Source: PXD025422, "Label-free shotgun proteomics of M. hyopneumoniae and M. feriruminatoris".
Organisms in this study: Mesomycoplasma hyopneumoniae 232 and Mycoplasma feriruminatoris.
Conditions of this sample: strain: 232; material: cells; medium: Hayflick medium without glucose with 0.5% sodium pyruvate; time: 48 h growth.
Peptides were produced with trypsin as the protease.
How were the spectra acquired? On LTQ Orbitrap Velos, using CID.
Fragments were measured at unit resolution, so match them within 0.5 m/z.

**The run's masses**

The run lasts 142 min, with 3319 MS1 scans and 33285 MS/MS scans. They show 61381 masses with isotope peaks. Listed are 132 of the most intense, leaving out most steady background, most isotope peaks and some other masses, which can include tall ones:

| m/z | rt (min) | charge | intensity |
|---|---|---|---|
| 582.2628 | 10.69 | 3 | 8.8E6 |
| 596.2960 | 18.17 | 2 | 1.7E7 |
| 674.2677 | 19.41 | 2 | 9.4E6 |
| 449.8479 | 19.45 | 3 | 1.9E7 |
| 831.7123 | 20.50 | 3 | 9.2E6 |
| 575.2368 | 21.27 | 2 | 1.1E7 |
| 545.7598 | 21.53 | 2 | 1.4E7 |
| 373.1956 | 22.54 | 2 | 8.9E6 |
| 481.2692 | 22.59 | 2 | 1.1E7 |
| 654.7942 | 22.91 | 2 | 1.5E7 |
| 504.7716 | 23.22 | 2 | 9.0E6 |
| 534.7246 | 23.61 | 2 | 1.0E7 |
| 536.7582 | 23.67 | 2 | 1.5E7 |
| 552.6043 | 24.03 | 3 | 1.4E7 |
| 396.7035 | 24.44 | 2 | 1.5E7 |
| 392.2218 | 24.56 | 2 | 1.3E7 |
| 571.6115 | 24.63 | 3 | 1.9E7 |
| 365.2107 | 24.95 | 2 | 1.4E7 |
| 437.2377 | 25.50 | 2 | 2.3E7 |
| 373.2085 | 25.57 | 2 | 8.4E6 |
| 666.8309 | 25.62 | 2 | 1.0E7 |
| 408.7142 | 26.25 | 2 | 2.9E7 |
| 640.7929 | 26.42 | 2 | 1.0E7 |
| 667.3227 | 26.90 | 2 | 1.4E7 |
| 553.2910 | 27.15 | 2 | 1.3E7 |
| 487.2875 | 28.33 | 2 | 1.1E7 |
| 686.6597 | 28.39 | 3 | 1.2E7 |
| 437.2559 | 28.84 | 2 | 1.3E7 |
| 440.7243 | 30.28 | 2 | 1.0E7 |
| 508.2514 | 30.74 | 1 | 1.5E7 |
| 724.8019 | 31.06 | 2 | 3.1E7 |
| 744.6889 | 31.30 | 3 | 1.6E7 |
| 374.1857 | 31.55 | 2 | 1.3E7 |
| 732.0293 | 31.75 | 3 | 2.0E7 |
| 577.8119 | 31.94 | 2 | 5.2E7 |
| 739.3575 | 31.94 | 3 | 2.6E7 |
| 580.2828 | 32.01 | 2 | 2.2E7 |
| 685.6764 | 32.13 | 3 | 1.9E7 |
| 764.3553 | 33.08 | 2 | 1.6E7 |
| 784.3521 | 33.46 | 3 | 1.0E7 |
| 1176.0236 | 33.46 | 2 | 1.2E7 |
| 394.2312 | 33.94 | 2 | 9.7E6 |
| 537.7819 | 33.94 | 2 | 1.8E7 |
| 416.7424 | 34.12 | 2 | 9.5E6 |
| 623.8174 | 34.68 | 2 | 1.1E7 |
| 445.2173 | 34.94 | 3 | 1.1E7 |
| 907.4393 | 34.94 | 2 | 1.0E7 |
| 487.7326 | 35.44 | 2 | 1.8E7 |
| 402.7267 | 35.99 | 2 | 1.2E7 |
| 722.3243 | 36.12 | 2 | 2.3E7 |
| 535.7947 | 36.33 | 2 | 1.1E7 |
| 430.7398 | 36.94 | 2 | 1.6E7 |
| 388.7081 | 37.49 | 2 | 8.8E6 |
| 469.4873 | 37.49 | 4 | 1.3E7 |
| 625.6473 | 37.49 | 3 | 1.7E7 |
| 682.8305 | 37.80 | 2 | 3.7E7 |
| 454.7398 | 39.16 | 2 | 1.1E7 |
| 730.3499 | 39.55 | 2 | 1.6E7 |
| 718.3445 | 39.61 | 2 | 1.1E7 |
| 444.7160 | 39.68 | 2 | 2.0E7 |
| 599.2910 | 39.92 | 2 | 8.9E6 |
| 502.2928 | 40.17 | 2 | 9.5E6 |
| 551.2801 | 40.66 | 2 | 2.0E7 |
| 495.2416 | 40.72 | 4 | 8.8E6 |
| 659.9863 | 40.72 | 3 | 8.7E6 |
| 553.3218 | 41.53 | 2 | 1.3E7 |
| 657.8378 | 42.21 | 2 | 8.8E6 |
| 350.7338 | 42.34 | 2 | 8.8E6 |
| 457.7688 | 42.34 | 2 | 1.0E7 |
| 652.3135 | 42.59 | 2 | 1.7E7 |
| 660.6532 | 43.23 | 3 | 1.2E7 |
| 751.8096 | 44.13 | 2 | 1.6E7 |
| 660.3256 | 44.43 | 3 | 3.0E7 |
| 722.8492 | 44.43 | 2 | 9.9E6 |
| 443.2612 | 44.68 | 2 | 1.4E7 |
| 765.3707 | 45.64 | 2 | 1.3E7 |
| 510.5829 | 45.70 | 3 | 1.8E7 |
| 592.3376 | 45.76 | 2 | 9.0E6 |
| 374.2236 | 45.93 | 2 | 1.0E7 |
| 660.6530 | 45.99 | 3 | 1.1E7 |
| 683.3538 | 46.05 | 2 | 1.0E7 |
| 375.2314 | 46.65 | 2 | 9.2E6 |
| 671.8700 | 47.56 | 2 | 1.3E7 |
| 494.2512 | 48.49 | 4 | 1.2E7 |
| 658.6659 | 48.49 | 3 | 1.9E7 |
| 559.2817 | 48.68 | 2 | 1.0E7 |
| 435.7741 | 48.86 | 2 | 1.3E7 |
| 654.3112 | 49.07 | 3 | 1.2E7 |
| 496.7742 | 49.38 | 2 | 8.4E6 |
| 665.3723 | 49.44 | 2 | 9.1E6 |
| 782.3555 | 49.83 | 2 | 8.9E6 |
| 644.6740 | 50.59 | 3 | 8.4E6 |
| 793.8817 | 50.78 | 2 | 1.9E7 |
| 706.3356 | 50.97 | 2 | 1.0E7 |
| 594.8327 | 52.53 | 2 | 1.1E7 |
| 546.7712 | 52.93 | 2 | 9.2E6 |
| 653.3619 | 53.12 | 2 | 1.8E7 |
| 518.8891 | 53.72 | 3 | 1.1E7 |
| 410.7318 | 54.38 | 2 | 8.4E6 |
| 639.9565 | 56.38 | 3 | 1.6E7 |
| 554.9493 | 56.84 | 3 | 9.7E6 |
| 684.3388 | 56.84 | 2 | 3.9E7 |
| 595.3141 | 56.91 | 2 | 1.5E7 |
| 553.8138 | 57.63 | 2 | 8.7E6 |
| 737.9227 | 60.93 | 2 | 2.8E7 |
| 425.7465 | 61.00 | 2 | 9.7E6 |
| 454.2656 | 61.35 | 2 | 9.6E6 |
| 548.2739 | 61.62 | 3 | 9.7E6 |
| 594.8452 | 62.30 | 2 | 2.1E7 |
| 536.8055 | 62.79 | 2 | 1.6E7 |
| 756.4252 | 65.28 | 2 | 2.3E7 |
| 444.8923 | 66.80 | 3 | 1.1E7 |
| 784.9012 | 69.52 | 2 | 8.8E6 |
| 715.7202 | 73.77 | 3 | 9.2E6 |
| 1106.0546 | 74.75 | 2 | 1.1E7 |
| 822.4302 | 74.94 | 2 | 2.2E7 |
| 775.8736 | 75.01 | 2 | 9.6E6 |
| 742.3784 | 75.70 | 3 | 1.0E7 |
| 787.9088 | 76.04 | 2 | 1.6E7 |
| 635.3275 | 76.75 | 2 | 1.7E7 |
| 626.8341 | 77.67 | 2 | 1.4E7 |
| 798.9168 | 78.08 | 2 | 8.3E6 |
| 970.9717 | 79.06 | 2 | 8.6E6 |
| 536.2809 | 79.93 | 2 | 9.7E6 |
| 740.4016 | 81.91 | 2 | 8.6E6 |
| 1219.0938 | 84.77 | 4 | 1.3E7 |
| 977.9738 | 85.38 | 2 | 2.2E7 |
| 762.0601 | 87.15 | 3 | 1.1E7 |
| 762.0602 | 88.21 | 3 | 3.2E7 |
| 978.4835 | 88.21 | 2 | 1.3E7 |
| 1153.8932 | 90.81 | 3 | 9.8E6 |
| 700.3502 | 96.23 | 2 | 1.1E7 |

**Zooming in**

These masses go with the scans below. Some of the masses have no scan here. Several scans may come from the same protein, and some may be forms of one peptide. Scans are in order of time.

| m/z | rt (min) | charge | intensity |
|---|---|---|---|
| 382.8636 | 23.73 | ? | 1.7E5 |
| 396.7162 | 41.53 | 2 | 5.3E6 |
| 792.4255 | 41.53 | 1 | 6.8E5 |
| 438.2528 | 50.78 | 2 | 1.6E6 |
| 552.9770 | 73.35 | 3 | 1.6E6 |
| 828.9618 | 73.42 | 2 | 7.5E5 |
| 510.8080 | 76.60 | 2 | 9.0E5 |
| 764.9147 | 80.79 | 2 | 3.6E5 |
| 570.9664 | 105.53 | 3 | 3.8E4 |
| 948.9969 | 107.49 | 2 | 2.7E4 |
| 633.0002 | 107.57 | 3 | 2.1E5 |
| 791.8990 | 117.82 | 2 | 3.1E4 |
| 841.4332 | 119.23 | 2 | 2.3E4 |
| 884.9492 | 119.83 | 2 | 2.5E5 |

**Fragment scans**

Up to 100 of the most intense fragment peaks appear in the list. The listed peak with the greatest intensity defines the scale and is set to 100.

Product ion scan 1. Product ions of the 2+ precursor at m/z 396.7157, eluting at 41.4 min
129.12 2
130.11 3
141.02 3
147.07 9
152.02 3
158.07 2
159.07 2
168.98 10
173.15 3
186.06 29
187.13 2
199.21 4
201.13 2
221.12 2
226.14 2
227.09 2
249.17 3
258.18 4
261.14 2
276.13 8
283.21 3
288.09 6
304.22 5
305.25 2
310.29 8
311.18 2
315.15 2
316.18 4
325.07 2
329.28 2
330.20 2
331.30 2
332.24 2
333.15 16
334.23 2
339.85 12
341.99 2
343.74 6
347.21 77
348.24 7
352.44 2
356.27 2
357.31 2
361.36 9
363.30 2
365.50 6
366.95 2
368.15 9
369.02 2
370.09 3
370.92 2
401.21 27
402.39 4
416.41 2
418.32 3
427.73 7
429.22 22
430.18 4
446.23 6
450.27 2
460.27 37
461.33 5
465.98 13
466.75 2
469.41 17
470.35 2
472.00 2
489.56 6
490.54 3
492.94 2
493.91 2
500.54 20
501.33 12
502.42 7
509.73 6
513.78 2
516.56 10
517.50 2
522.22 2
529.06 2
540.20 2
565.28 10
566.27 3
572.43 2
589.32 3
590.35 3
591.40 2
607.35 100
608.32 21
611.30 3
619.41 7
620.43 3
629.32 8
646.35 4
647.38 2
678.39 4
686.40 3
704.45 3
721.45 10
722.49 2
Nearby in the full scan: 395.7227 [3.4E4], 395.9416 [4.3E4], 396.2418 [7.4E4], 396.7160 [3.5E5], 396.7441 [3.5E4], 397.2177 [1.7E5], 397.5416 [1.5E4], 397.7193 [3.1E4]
Fragment matches: 129.12 y1-H2O, 130.11 y1-NH3, 147.07 y1, 168.98 b2-NH3, 186.06 b2, 258.18 y2-H2O, 276.13 y2, 315.15 b3-H2O, 316.18 b3-NH3, 330.20 y3-NH3, 333.15 b3, 347.21 y3, 361.36 y6²⁺, 429.22 b4-NH3, 430.18 b4-NH3+i, 446.23 b4, 460.27 y4, 461.33 y4+i, 589.32 y5-H2O, 590.35 y5-NH3, 607.35 y5, 608.32 y5+i, 629.32 b6-NH3, 646.35 b6, 647.38 b6+i, 721.45 y6, 722.49 y6+i
Leading candidate: ANFLAEK
Chance of being right: 99%
Other possibilities: none in contention
Protein: Surface lipoprotein (p65, Q5ZZN0, Mesomycoplasma hyopneumoniae)

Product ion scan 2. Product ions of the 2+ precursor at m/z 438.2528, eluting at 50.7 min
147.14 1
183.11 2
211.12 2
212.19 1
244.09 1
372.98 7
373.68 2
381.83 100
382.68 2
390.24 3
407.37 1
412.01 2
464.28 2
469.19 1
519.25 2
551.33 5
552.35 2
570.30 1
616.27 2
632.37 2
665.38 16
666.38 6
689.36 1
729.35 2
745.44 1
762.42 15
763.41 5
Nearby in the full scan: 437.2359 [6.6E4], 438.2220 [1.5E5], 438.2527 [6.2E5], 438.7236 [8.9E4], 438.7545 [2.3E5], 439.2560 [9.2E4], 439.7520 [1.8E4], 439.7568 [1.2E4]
Fragment matches: 147.14 y1, 211.12 b2, 381.83 y7²⁺, 390.24 y3-NH3, 469.19 b5, 551.33 y5, 552.35 y5+i, 616.27 b6, 665.38 y6, 666.38 y6+i, 729.35 b7, 762.42 y7, 763.41 y7+i
Leading candidate: LPNSGFIK
Chance of being right: 99%
Other possibilities: none in contention
Protein: Surface lipoprotein (p65, Q5ZZN0, Mesomycoplasma hyopneumoniae)

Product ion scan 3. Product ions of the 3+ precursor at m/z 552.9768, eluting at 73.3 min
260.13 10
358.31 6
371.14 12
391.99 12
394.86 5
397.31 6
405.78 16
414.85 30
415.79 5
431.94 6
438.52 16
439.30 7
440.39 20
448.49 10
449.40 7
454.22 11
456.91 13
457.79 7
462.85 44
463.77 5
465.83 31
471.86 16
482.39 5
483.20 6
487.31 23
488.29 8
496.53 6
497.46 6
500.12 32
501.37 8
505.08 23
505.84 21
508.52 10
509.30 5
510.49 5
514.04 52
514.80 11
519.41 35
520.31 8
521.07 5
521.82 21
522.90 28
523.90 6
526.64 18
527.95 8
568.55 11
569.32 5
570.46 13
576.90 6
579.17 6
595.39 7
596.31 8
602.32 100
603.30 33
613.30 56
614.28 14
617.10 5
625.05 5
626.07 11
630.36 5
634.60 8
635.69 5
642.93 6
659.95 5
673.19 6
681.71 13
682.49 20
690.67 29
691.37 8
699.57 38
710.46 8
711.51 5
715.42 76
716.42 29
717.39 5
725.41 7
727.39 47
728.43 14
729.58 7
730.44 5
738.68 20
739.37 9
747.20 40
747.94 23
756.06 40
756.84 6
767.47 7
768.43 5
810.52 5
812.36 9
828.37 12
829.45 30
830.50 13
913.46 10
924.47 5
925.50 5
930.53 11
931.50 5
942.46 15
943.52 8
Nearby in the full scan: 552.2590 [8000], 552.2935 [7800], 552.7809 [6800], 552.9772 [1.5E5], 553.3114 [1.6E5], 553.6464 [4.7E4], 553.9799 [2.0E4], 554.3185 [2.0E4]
Fragment matches: 260.13 y2, 371.14 b3, 405.78 b7-H2O²⁺, 414.85 b7²⁺, 462.85 b8-H2O²⁺, 465.83 y8²⁺, 471.86 b8²⁺, 483.20 b4-NH3, 487.31 y4, 488.29 y4+i, 500.12 b4, 519.41 b9-H2O²⁺, 522.90 y9²⁺, 596.31 b5-NH3, 602.32 y5, 603.30 y5+i, 613.30 b5, 614.28 b5+i, 642.93 b11²⁺, 699.57 b12²⁺, 715.42 y6, 716.42 y6+i, 727.39 b6, 728.43 b6+i, 756.06 b13²⁺, 828.37 b7, 829.45 y7, 830.50 y7+i, 913.46 y8-NH3, 924.47 b8-H2O, 930.53 y8, 931.50 y8+i, 942.46 b8, 943.52 b8+i
Leading candidate: KIEEINTNLDNLIK
Chance of being right: 99%
Other possibilities: none in contention
Protein: Surface lipoprotein (p65, Q5ZZN0, Mesomycoplasma hyopneumoniae)

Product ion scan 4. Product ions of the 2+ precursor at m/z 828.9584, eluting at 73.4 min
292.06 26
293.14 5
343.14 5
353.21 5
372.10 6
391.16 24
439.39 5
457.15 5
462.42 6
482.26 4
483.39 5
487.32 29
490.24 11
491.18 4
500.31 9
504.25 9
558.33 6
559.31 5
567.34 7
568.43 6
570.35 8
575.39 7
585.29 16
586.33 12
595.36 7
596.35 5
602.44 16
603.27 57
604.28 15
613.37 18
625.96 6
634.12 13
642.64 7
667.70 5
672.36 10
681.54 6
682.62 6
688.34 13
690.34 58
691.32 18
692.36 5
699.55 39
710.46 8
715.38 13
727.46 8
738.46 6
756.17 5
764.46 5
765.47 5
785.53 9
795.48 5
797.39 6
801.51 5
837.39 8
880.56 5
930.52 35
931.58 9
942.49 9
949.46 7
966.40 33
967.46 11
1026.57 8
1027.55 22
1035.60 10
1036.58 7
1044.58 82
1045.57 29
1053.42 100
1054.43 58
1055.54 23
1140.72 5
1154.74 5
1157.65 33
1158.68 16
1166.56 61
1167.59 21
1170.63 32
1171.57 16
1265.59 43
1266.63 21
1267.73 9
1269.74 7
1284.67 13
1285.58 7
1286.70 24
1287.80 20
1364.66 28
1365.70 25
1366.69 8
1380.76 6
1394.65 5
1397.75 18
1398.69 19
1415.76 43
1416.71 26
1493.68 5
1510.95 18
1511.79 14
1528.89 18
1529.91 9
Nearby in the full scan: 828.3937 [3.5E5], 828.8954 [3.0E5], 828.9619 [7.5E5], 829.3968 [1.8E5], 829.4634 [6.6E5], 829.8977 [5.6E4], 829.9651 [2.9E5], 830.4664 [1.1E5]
The same neutral mass as scan 3, at another charge and at about the same time. The peaks in common include scan 3's b4, b5, b6, b8, y4, y5, y6 and y8.
Fragment matches: 343.14 a3, 353.21 b3-H2O, 482.26 b4-H2O, 483.39 b4-NH3, 487.32 y4, 500.31 b4, 585.29 y5-NH3 or a5, 595.36 b5-H2O, 602.44 y5, 613.37 b5, 699.55 b12²⁺ or y12-H2O²⁺, 710.46 b6-NH3, 715.38 y6, 727.46 b6, 930.52 y8, 931.58 y8+i, 942.49 b8, 1026.57 y9-H2O, 1027.55 y9-NH3 or a9, 1044.58 y9, 1045.57 y9+i, 1140.72 y10-NH3, 1157.65 y10, 1158.68 y10+i, 1170.63 b10, 1171.57 b10+i, 1269.74 y11-NH3, 1284.67 b11, 1285.58 b11+i, 1286.70 y11, 1287.80 y11+i, 1380.76 b12-NH3, 1397.75 b12, 1398.69 y12-NH3, 1415.76 y12, 1416.71 y12+i, 1528.89 y13, 1529.91 y13+i
Leading candidate: KIEEINTNLDNLIK
Chance of being right: 99%
Other possibilities: none in contention
Protein: Surface lipoprotein (p65, Q5ZZN0, Mesomycoplasma hyopneumoniae)

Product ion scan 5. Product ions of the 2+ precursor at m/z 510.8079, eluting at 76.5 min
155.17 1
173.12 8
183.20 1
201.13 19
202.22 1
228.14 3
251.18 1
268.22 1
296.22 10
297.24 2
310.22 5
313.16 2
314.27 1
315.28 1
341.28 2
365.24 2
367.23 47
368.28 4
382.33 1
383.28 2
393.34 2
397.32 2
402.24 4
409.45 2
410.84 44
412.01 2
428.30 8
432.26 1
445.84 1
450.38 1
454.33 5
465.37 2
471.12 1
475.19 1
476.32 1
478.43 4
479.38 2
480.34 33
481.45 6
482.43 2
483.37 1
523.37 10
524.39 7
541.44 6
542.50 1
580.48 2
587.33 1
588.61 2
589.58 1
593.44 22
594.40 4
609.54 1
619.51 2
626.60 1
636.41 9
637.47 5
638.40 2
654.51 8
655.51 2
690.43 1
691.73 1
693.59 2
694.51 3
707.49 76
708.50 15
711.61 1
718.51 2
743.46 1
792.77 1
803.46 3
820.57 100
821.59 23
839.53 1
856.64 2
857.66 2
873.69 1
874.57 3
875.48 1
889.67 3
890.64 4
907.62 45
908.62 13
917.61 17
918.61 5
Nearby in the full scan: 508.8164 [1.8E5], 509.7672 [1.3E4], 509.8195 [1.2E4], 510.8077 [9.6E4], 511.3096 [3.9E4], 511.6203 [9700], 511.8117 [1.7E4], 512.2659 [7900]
Fragment matches: 173.12 a2, 201.13 b2, 296.22 b3-H2O, 310.22 y2, 367.23 y3, 368.28 y3+i, 410.84 y7²⁺, 428.30 b4, 454.33 y8²⁺, 480.34 y4, 481.45 y4+i, 523.37 b5-H2O, 541.44 b5, 542.50 b5+i, 593.44 y5, 594.40 y5+i, 636.41 b6-H2O, 654.51 b6, 655.51 b6+i, 694.51 b7-NH3, 707.49 y6, 708.50 y6+i, 803.46 y7-NH3, 820.57 y7, 821.59 y7+i, 856.64 b8-H2O, 874.57 b8, 875.48 b8+i, 889.67 y8-H2O, 890.64 y8-NH3, 907.62 y8, 908.62 y8+i
Leading candidate: LSINLIGYK
Chance of being right: 99%
Other possibilities: none in contention
Protein: Surface lipoprotein (p65, Q5ZZN0, Mesomycoplasma hyopneumoniae)

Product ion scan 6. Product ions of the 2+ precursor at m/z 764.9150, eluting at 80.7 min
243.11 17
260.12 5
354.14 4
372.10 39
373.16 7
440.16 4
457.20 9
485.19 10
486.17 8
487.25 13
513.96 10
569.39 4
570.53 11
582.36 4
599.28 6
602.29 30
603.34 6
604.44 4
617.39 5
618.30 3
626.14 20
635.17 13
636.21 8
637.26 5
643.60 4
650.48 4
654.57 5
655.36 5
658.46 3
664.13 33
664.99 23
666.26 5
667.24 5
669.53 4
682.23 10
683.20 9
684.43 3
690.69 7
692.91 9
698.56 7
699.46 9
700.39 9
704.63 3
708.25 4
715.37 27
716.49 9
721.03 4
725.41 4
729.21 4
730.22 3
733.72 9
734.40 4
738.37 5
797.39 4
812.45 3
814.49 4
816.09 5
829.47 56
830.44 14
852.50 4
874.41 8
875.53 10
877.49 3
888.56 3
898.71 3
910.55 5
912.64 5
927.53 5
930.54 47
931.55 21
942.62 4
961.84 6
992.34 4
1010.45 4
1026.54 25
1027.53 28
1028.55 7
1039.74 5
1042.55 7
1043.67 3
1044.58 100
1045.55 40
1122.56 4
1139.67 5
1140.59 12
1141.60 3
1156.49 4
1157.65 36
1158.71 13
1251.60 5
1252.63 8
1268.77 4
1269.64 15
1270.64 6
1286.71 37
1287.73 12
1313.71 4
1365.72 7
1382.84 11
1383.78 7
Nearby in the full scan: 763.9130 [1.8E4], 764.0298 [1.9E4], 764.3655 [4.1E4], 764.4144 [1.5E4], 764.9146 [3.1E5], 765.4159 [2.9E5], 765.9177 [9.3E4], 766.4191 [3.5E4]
Relative to scan 4, this peptide measures about 128.09 Da lighter. Shared peaks include that scan's y4, y5, y6, y8, y9, y10 and y11. Moved by the same mass: that scan's b4 to 372.10 (b3 here), b5 to 485.19 (b4 here), b6 to 599.28 (b5 here), b8 to 814.49 (b7 here), b10 to 1042.55 (b9 here).
Fragment matches: 243.11 b2, 260.12 y2, 354.14 b3-H2O, 372.10 b3, 485.19 b4, 487.25 y4, 513.96 y9-H2O²⁺, 570.53 y10-H2O²⁺, 582.36 b5-NH3, 599.28 b5, 602.29 y5, 603.34 y5+i, 699.46 y12-H2O²⁺, 700.39 b6, 715.37 y6, 716.49 y6+i, 797.39 b7-NH3, 812.45 y7-NH3, 814.49 b7, 829.47 y7, 830.44 y7+i, 927.53 b8, 930.54 y8, 931.55 y8+i, 1026.54 y9-H2O, 1027.53 y9-NH3, 1028.55 y9-NH3+i, 1042.55 b9, 1043.67 b9+i, 1044.58 y9, 1045.55 y9+i, 1139.67 y10-H2O, 1140.59 y10-NH3, 1141.60 y10-NH3+i, 1156.49 b10, 1157.65 y10, 1158.71 y10+i, 1251.60 b11-H2O, 1252.63 b11-NH3, 1268.77 y11-H2O, 1269.64 b11, 1270.64 b11+i, 1286.71 y11, 1287.73 y11+i, 1365.72 b12-NH3, 1382.84 b12, 1383.78 b12+i
Leading candidate: IEEINTNLDNLIK
Chance of being right: 99%
Other possibilities: none in contention
Protein: Surface lipoprotein (p65, Q5ZZN0, Mesomycoplasma hyopneumoniae)

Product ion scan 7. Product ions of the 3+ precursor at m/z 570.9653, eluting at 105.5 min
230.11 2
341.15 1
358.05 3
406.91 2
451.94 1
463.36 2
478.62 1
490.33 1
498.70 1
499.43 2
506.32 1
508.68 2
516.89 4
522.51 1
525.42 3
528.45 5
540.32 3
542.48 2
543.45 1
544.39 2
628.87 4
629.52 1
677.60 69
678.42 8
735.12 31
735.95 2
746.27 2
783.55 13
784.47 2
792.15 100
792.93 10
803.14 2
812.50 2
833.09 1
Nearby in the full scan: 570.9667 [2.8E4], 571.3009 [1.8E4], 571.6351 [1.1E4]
Fragment matches: 358.05 b4, 528.45 y13³⁺, 628.87 y10²⁺, 677.60 y11²⁺, 735.12 y12²⁺, 792.15 y13²⁺
Leading candidate: GANDPFLAIFNEFKK
Chance of being right: 99%
Other possibilities: none in contention
Protein: Surface lipoprotein (p65, Q5ZZN0, Mesomycoplasma hyopneumoniae)

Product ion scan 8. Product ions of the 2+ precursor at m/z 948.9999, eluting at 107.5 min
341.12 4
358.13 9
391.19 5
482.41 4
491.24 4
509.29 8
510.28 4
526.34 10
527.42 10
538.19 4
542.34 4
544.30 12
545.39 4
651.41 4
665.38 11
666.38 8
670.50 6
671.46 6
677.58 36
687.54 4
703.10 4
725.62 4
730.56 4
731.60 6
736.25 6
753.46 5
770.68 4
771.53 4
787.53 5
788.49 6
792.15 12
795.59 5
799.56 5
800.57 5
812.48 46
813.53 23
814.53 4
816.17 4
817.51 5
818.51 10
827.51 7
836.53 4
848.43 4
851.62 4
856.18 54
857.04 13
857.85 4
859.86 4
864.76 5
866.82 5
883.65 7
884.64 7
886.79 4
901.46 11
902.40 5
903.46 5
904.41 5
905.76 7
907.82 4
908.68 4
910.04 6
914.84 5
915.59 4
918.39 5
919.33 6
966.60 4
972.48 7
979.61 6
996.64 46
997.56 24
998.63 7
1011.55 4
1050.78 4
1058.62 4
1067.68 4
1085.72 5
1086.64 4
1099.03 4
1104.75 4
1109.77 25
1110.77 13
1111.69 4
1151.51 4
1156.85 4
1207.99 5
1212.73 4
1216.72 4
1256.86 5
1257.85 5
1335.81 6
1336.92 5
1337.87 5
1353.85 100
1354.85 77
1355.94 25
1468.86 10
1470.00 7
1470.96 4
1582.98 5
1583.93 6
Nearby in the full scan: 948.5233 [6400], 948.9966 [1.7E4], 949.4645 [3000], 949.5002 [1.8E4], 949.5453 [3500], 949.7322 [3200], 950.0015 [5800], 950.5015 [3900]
Relative to scan 7, the neutral mass is about 186.11 Da heavier. Shared peaks include that scan's y11²⁺ and y13²⁺. Moved by the same mass: that scan's b4 to 544.30 (b6 here).
Fragment matches: 526.34 b6-H2O, 544.30 b6, 545.39 b6+i, 665.38 y5, 677.58 y11²⁺, 788.49 b8, 792.15 y13²⁺, 812.48 y6, 813.53 y6+i, 818.51 y14-H2O²⁺, 827.51 y14²⁺, 856.18 y15²⁺, 901.46 b9, 902.40 b9+i, 972.48 b10, 979.61 y8-NH3, 996.64 y8, 997.56 y8+i, 1067.68 b11-H2O, 1085.72 b11, 1109.77 y9, 1110.77 y9+i, 1256.86 y10, 1335.81 y11-H2O, 1336.92 y11-H2O+i, 1353.85 y11, 1354.85 y11+i, 1468.86 y12, 1470.00 y12+i, 1582.98 y13, 1583.93 y13+i
Leading candidate: SVGANDPFLAIFNEFKK
Chance of being right: 99%
Other possibilities: none in contention
Protein: Surface lipoprotein (p65, Q5ZZN0, Mesomycoplasma hyopneumoniae)

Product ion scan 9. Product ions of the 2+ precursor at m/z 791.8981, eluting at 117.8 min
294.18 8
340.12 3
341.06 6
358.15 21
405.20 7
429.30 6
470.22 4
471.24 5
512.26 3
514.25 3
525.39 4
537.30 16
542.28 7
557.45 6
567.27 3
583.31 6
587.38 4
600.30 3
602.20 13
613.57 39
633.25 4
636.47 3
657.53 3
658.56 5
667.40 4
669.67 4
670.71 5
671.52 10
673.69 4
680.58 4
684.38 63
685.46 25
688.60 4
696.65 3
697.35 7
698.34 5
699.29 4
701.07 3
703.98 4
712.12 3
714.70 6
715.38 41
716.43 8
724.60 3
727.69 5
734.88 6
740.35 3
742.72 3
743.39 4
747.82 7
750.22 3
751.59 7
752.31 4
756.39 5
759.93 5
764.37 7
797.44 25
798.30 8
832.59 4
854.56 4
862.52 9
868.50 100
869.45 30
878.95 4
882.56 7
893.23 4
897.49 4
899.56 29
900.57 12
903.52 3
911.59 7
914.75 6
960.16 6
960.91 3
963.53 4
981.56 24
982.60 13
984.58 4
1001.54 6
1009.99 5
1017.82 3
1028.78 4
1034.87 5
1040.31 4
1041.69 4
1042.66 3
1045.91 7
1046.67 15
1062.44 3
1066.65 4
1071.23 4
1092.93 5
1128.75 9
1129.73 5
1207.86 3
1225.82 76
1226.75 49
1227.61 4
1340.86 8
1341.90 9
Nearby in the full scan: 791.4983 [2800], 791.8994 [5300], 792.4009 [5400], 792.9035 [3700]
Fragment matches: 294.18 y2, 340.12 b4-H2O, 341.06 b4-NH3, 358.15 b4, 537.30 y4, 602.20 b6, 613.57 y10²⁺, 667.40 y5-NH3, 684.38 y5, 685.46 y5+i, 697.35 b7-H2O, 715.38 b7, 716.43 b7+i, 797.44 y6, 798.30 y6+i, 868.50 y7, 869.45 y7+i, 882.56 b9-NH3, 899.56 b9, 900.57 b9+i, 963.53 y8-H2O, 981.56 y8, 982.60 y8+i, 1046.67 b10, 1128.75 y9, 1129.73 y9+i, 1225.82 y10, 1226.75 y10+i
Leading candidate: GANDPFLAIFNEFK
Chance of being right: 99%
Other possibilities: none in contention
Protein: Surface lipoprotein (p65, Q5ZZN0, Mesomycoplasma hyopneumoniae)

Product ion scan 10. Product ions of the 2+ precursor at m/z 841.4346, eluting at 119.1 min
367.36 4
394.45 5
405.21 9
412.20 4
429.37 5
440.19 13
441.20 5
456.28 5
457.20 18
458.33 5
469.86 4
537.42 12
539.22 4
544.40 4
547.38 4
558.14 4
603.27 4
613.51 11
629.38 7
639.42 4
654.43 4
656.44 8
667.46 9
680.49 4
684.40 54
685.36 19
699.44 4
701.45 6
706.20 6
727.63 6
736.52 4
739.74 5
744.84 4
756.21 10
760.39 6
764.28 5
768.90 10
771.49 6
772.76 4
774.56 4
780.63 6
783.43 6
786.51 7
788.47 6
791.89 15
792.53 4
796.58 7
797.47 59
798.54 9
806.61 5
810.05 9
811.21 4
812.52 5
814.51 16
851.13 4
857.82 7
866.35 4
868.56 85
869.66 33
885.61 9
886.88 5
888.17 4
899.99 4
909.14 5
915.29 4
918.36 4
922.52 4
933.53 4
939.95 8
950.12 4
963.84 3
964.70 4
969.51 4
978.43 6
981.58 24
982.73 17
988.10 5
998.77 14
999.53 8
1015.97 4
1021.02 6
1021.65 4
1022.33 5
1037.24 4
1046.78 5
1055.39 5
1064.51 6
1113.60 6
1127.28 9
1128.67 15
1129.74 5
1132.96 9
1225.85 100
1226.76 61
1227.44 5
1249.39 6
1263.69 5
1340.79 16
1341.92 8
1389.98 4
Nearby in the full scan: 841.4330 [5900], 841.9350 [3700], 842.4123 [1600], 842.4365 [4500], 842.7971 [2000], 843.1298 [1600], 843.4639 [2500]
Against scan 9, the neutral mass is about 99.07 Da heavier. The peaks in common include scan 9's y5, y6, y7, y9, y10 and y10²⁺. Shifted by that mass: that scan's b4 to 457.20 (b5 here), b6 to 701.45 (b7 here), b7 to 814.51 (b8 here).
Fragment matches: 405.21 y3-H2O, 429.37 a5, 440.19 b5-NH3, 441.20 b5-NH3+i, 457.20 b5, 458.33 b5+i, 537.42 y4 or b6-NH3, 613.51 y10²⁺, 667.46 y5-NH3, 684.40 y5, 685.36 y5+i, 701.45 b7, 786.51 a8, 791.89 y14²⁺, 796.58 b8-H2O, 797.47 y6, 798.54 y6+i, 814.51 b8, 868.56 y7, 869.66 y7+i, 885.61 b9, 981.58 y8 or b10-NH3, 1128.67 y9, 1129.74 y9+i, 1225.85 y10, 1226.76 y10+i, 1340.79 y11, 1341.92 y11+i
Leading candidate: VGANDPFLAIFNEFK
Chance of being right: 99%
Other possibilities: none in contention
Protein: Surface lipoprotein (p65, Q5ZZN0, Mesomycoplasma hyopneumoniae)

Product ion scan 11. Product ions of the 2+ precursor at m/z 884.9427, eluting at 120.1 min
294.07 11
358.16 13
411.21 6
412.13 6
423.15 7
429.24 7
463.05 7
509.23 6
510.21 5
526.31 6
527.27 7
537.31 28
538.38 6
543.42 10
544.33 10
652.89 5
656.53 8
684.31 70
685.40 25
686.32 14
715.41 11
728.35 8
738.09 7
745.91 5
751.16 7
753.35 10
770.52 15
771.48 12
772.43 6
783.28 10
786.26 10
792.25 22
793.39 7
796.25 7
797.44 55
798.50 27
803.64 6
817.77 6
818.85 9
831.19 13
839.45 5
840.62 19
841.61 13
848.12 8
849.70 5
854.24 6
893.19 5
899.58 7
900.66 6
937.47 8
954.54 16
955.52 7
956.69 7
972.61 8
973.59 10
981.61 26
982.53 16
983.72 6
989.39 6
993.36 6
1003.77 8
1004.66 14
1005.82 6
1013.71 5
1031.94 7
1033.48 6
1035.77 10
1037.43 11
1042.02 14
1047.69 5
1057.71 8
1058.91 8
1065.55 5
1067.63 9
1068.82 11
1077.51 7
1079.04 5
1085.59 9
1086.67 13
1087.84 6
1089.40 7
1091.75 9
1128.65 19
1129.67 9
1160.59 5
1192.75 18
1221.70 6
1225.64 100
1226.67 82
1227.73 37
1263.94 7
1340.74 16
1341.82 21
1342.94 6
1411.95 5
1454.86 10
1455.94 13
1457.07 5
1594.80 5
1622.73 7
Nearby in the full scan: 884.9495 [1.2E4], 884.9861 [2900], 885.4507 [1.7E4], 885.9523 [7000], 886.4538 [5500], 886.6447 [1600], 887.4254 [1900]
Against scan 10, the neutral mass is about 87.02 Da heavier. The peaks in common include that scan's y5, y6, y9, y10, y11 and y14²⁺. Shifted by that mass: scan 10's b5 to 544.33 (b6 here), b9 to 972.61 (b10 here).
Fragment matches: 411.21 b5-H2O, 412.13 b5-NH3, 423.15 y3, 429.24 b5, 526.31 b6-H2O, 527.27 b6-NH3, 537.31 y4, 538.38 y4+i, 544.33 b6, 684.31 y5, 685.40 y5+i, 792.25 y14²⁺, 797.44 y6, 798.50 y6+i, 954.54 b10-H2O, 972.61 b10, 981.61 y8, 982.53 y8+i, 1067.63 b11-H2O, 1085.59 b11, 1128.65 y9, 1129.67 y9+i, 1225.64 y10, 1226.67 y10+i, 1340.74 y11, 1454.86 y12, 1594.80 a15, 1622.73 b15
Leading candidate: SVGANDPFLAIFNEFK
Chance of being right: 90%
Other possibilities: none in contention
Protein: Surface lipoprotein (p65, Q5ZZN0, Mesomycoplasma hyopneumoniae)

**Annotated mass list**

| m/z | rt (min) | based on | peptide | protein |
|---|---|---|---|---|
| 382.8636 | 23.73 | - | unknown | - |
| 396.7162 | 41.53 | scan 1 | ANFLAEK | p65 |
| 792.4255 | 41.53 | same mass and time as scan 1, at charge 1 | ANFLAEK | p65 |
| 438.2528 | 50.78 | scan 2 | LPNSGFIK | p65 |
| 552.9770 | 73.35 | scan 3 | KIEEINTNLDNLIK | p65 |
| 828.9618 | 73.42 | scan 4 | KIEEINTNLDNLIK | p65 |
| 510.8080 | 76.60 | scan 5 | LSINLIGYK | p65 |
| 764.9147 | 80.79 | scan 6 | IEEINTNLDNLIK | p65 |
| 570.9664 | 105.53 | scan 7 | GANDPFLAIFNEFKK | p65 |
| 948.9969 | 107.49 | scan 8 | SVGANDPFLAIFNEFKK | p65 |
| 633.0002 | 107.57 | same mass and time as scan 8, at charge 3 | SVGANDPFLAIFNEFKK | p65 |
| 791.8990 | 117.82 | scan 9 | GANDPFLAIFNEFK | p65 |
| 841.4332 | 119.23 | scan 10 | VGANDPFLAIFNEFK | p65 |
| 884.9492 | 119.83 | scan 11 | SVGANDPFLAIFNEFK | p65 |

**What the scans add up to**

- Scans 1, 2, 3, 4, 5, 6, 7, 8, 9, 10 and 11: 10 peptides of Surface lipoprotein (p65, Q5ZZN0, Mesomycoplasma hyopneumoniae). These scans cover residues 168-184, 206-212, 223-236 and 245-261 of its 627 residues.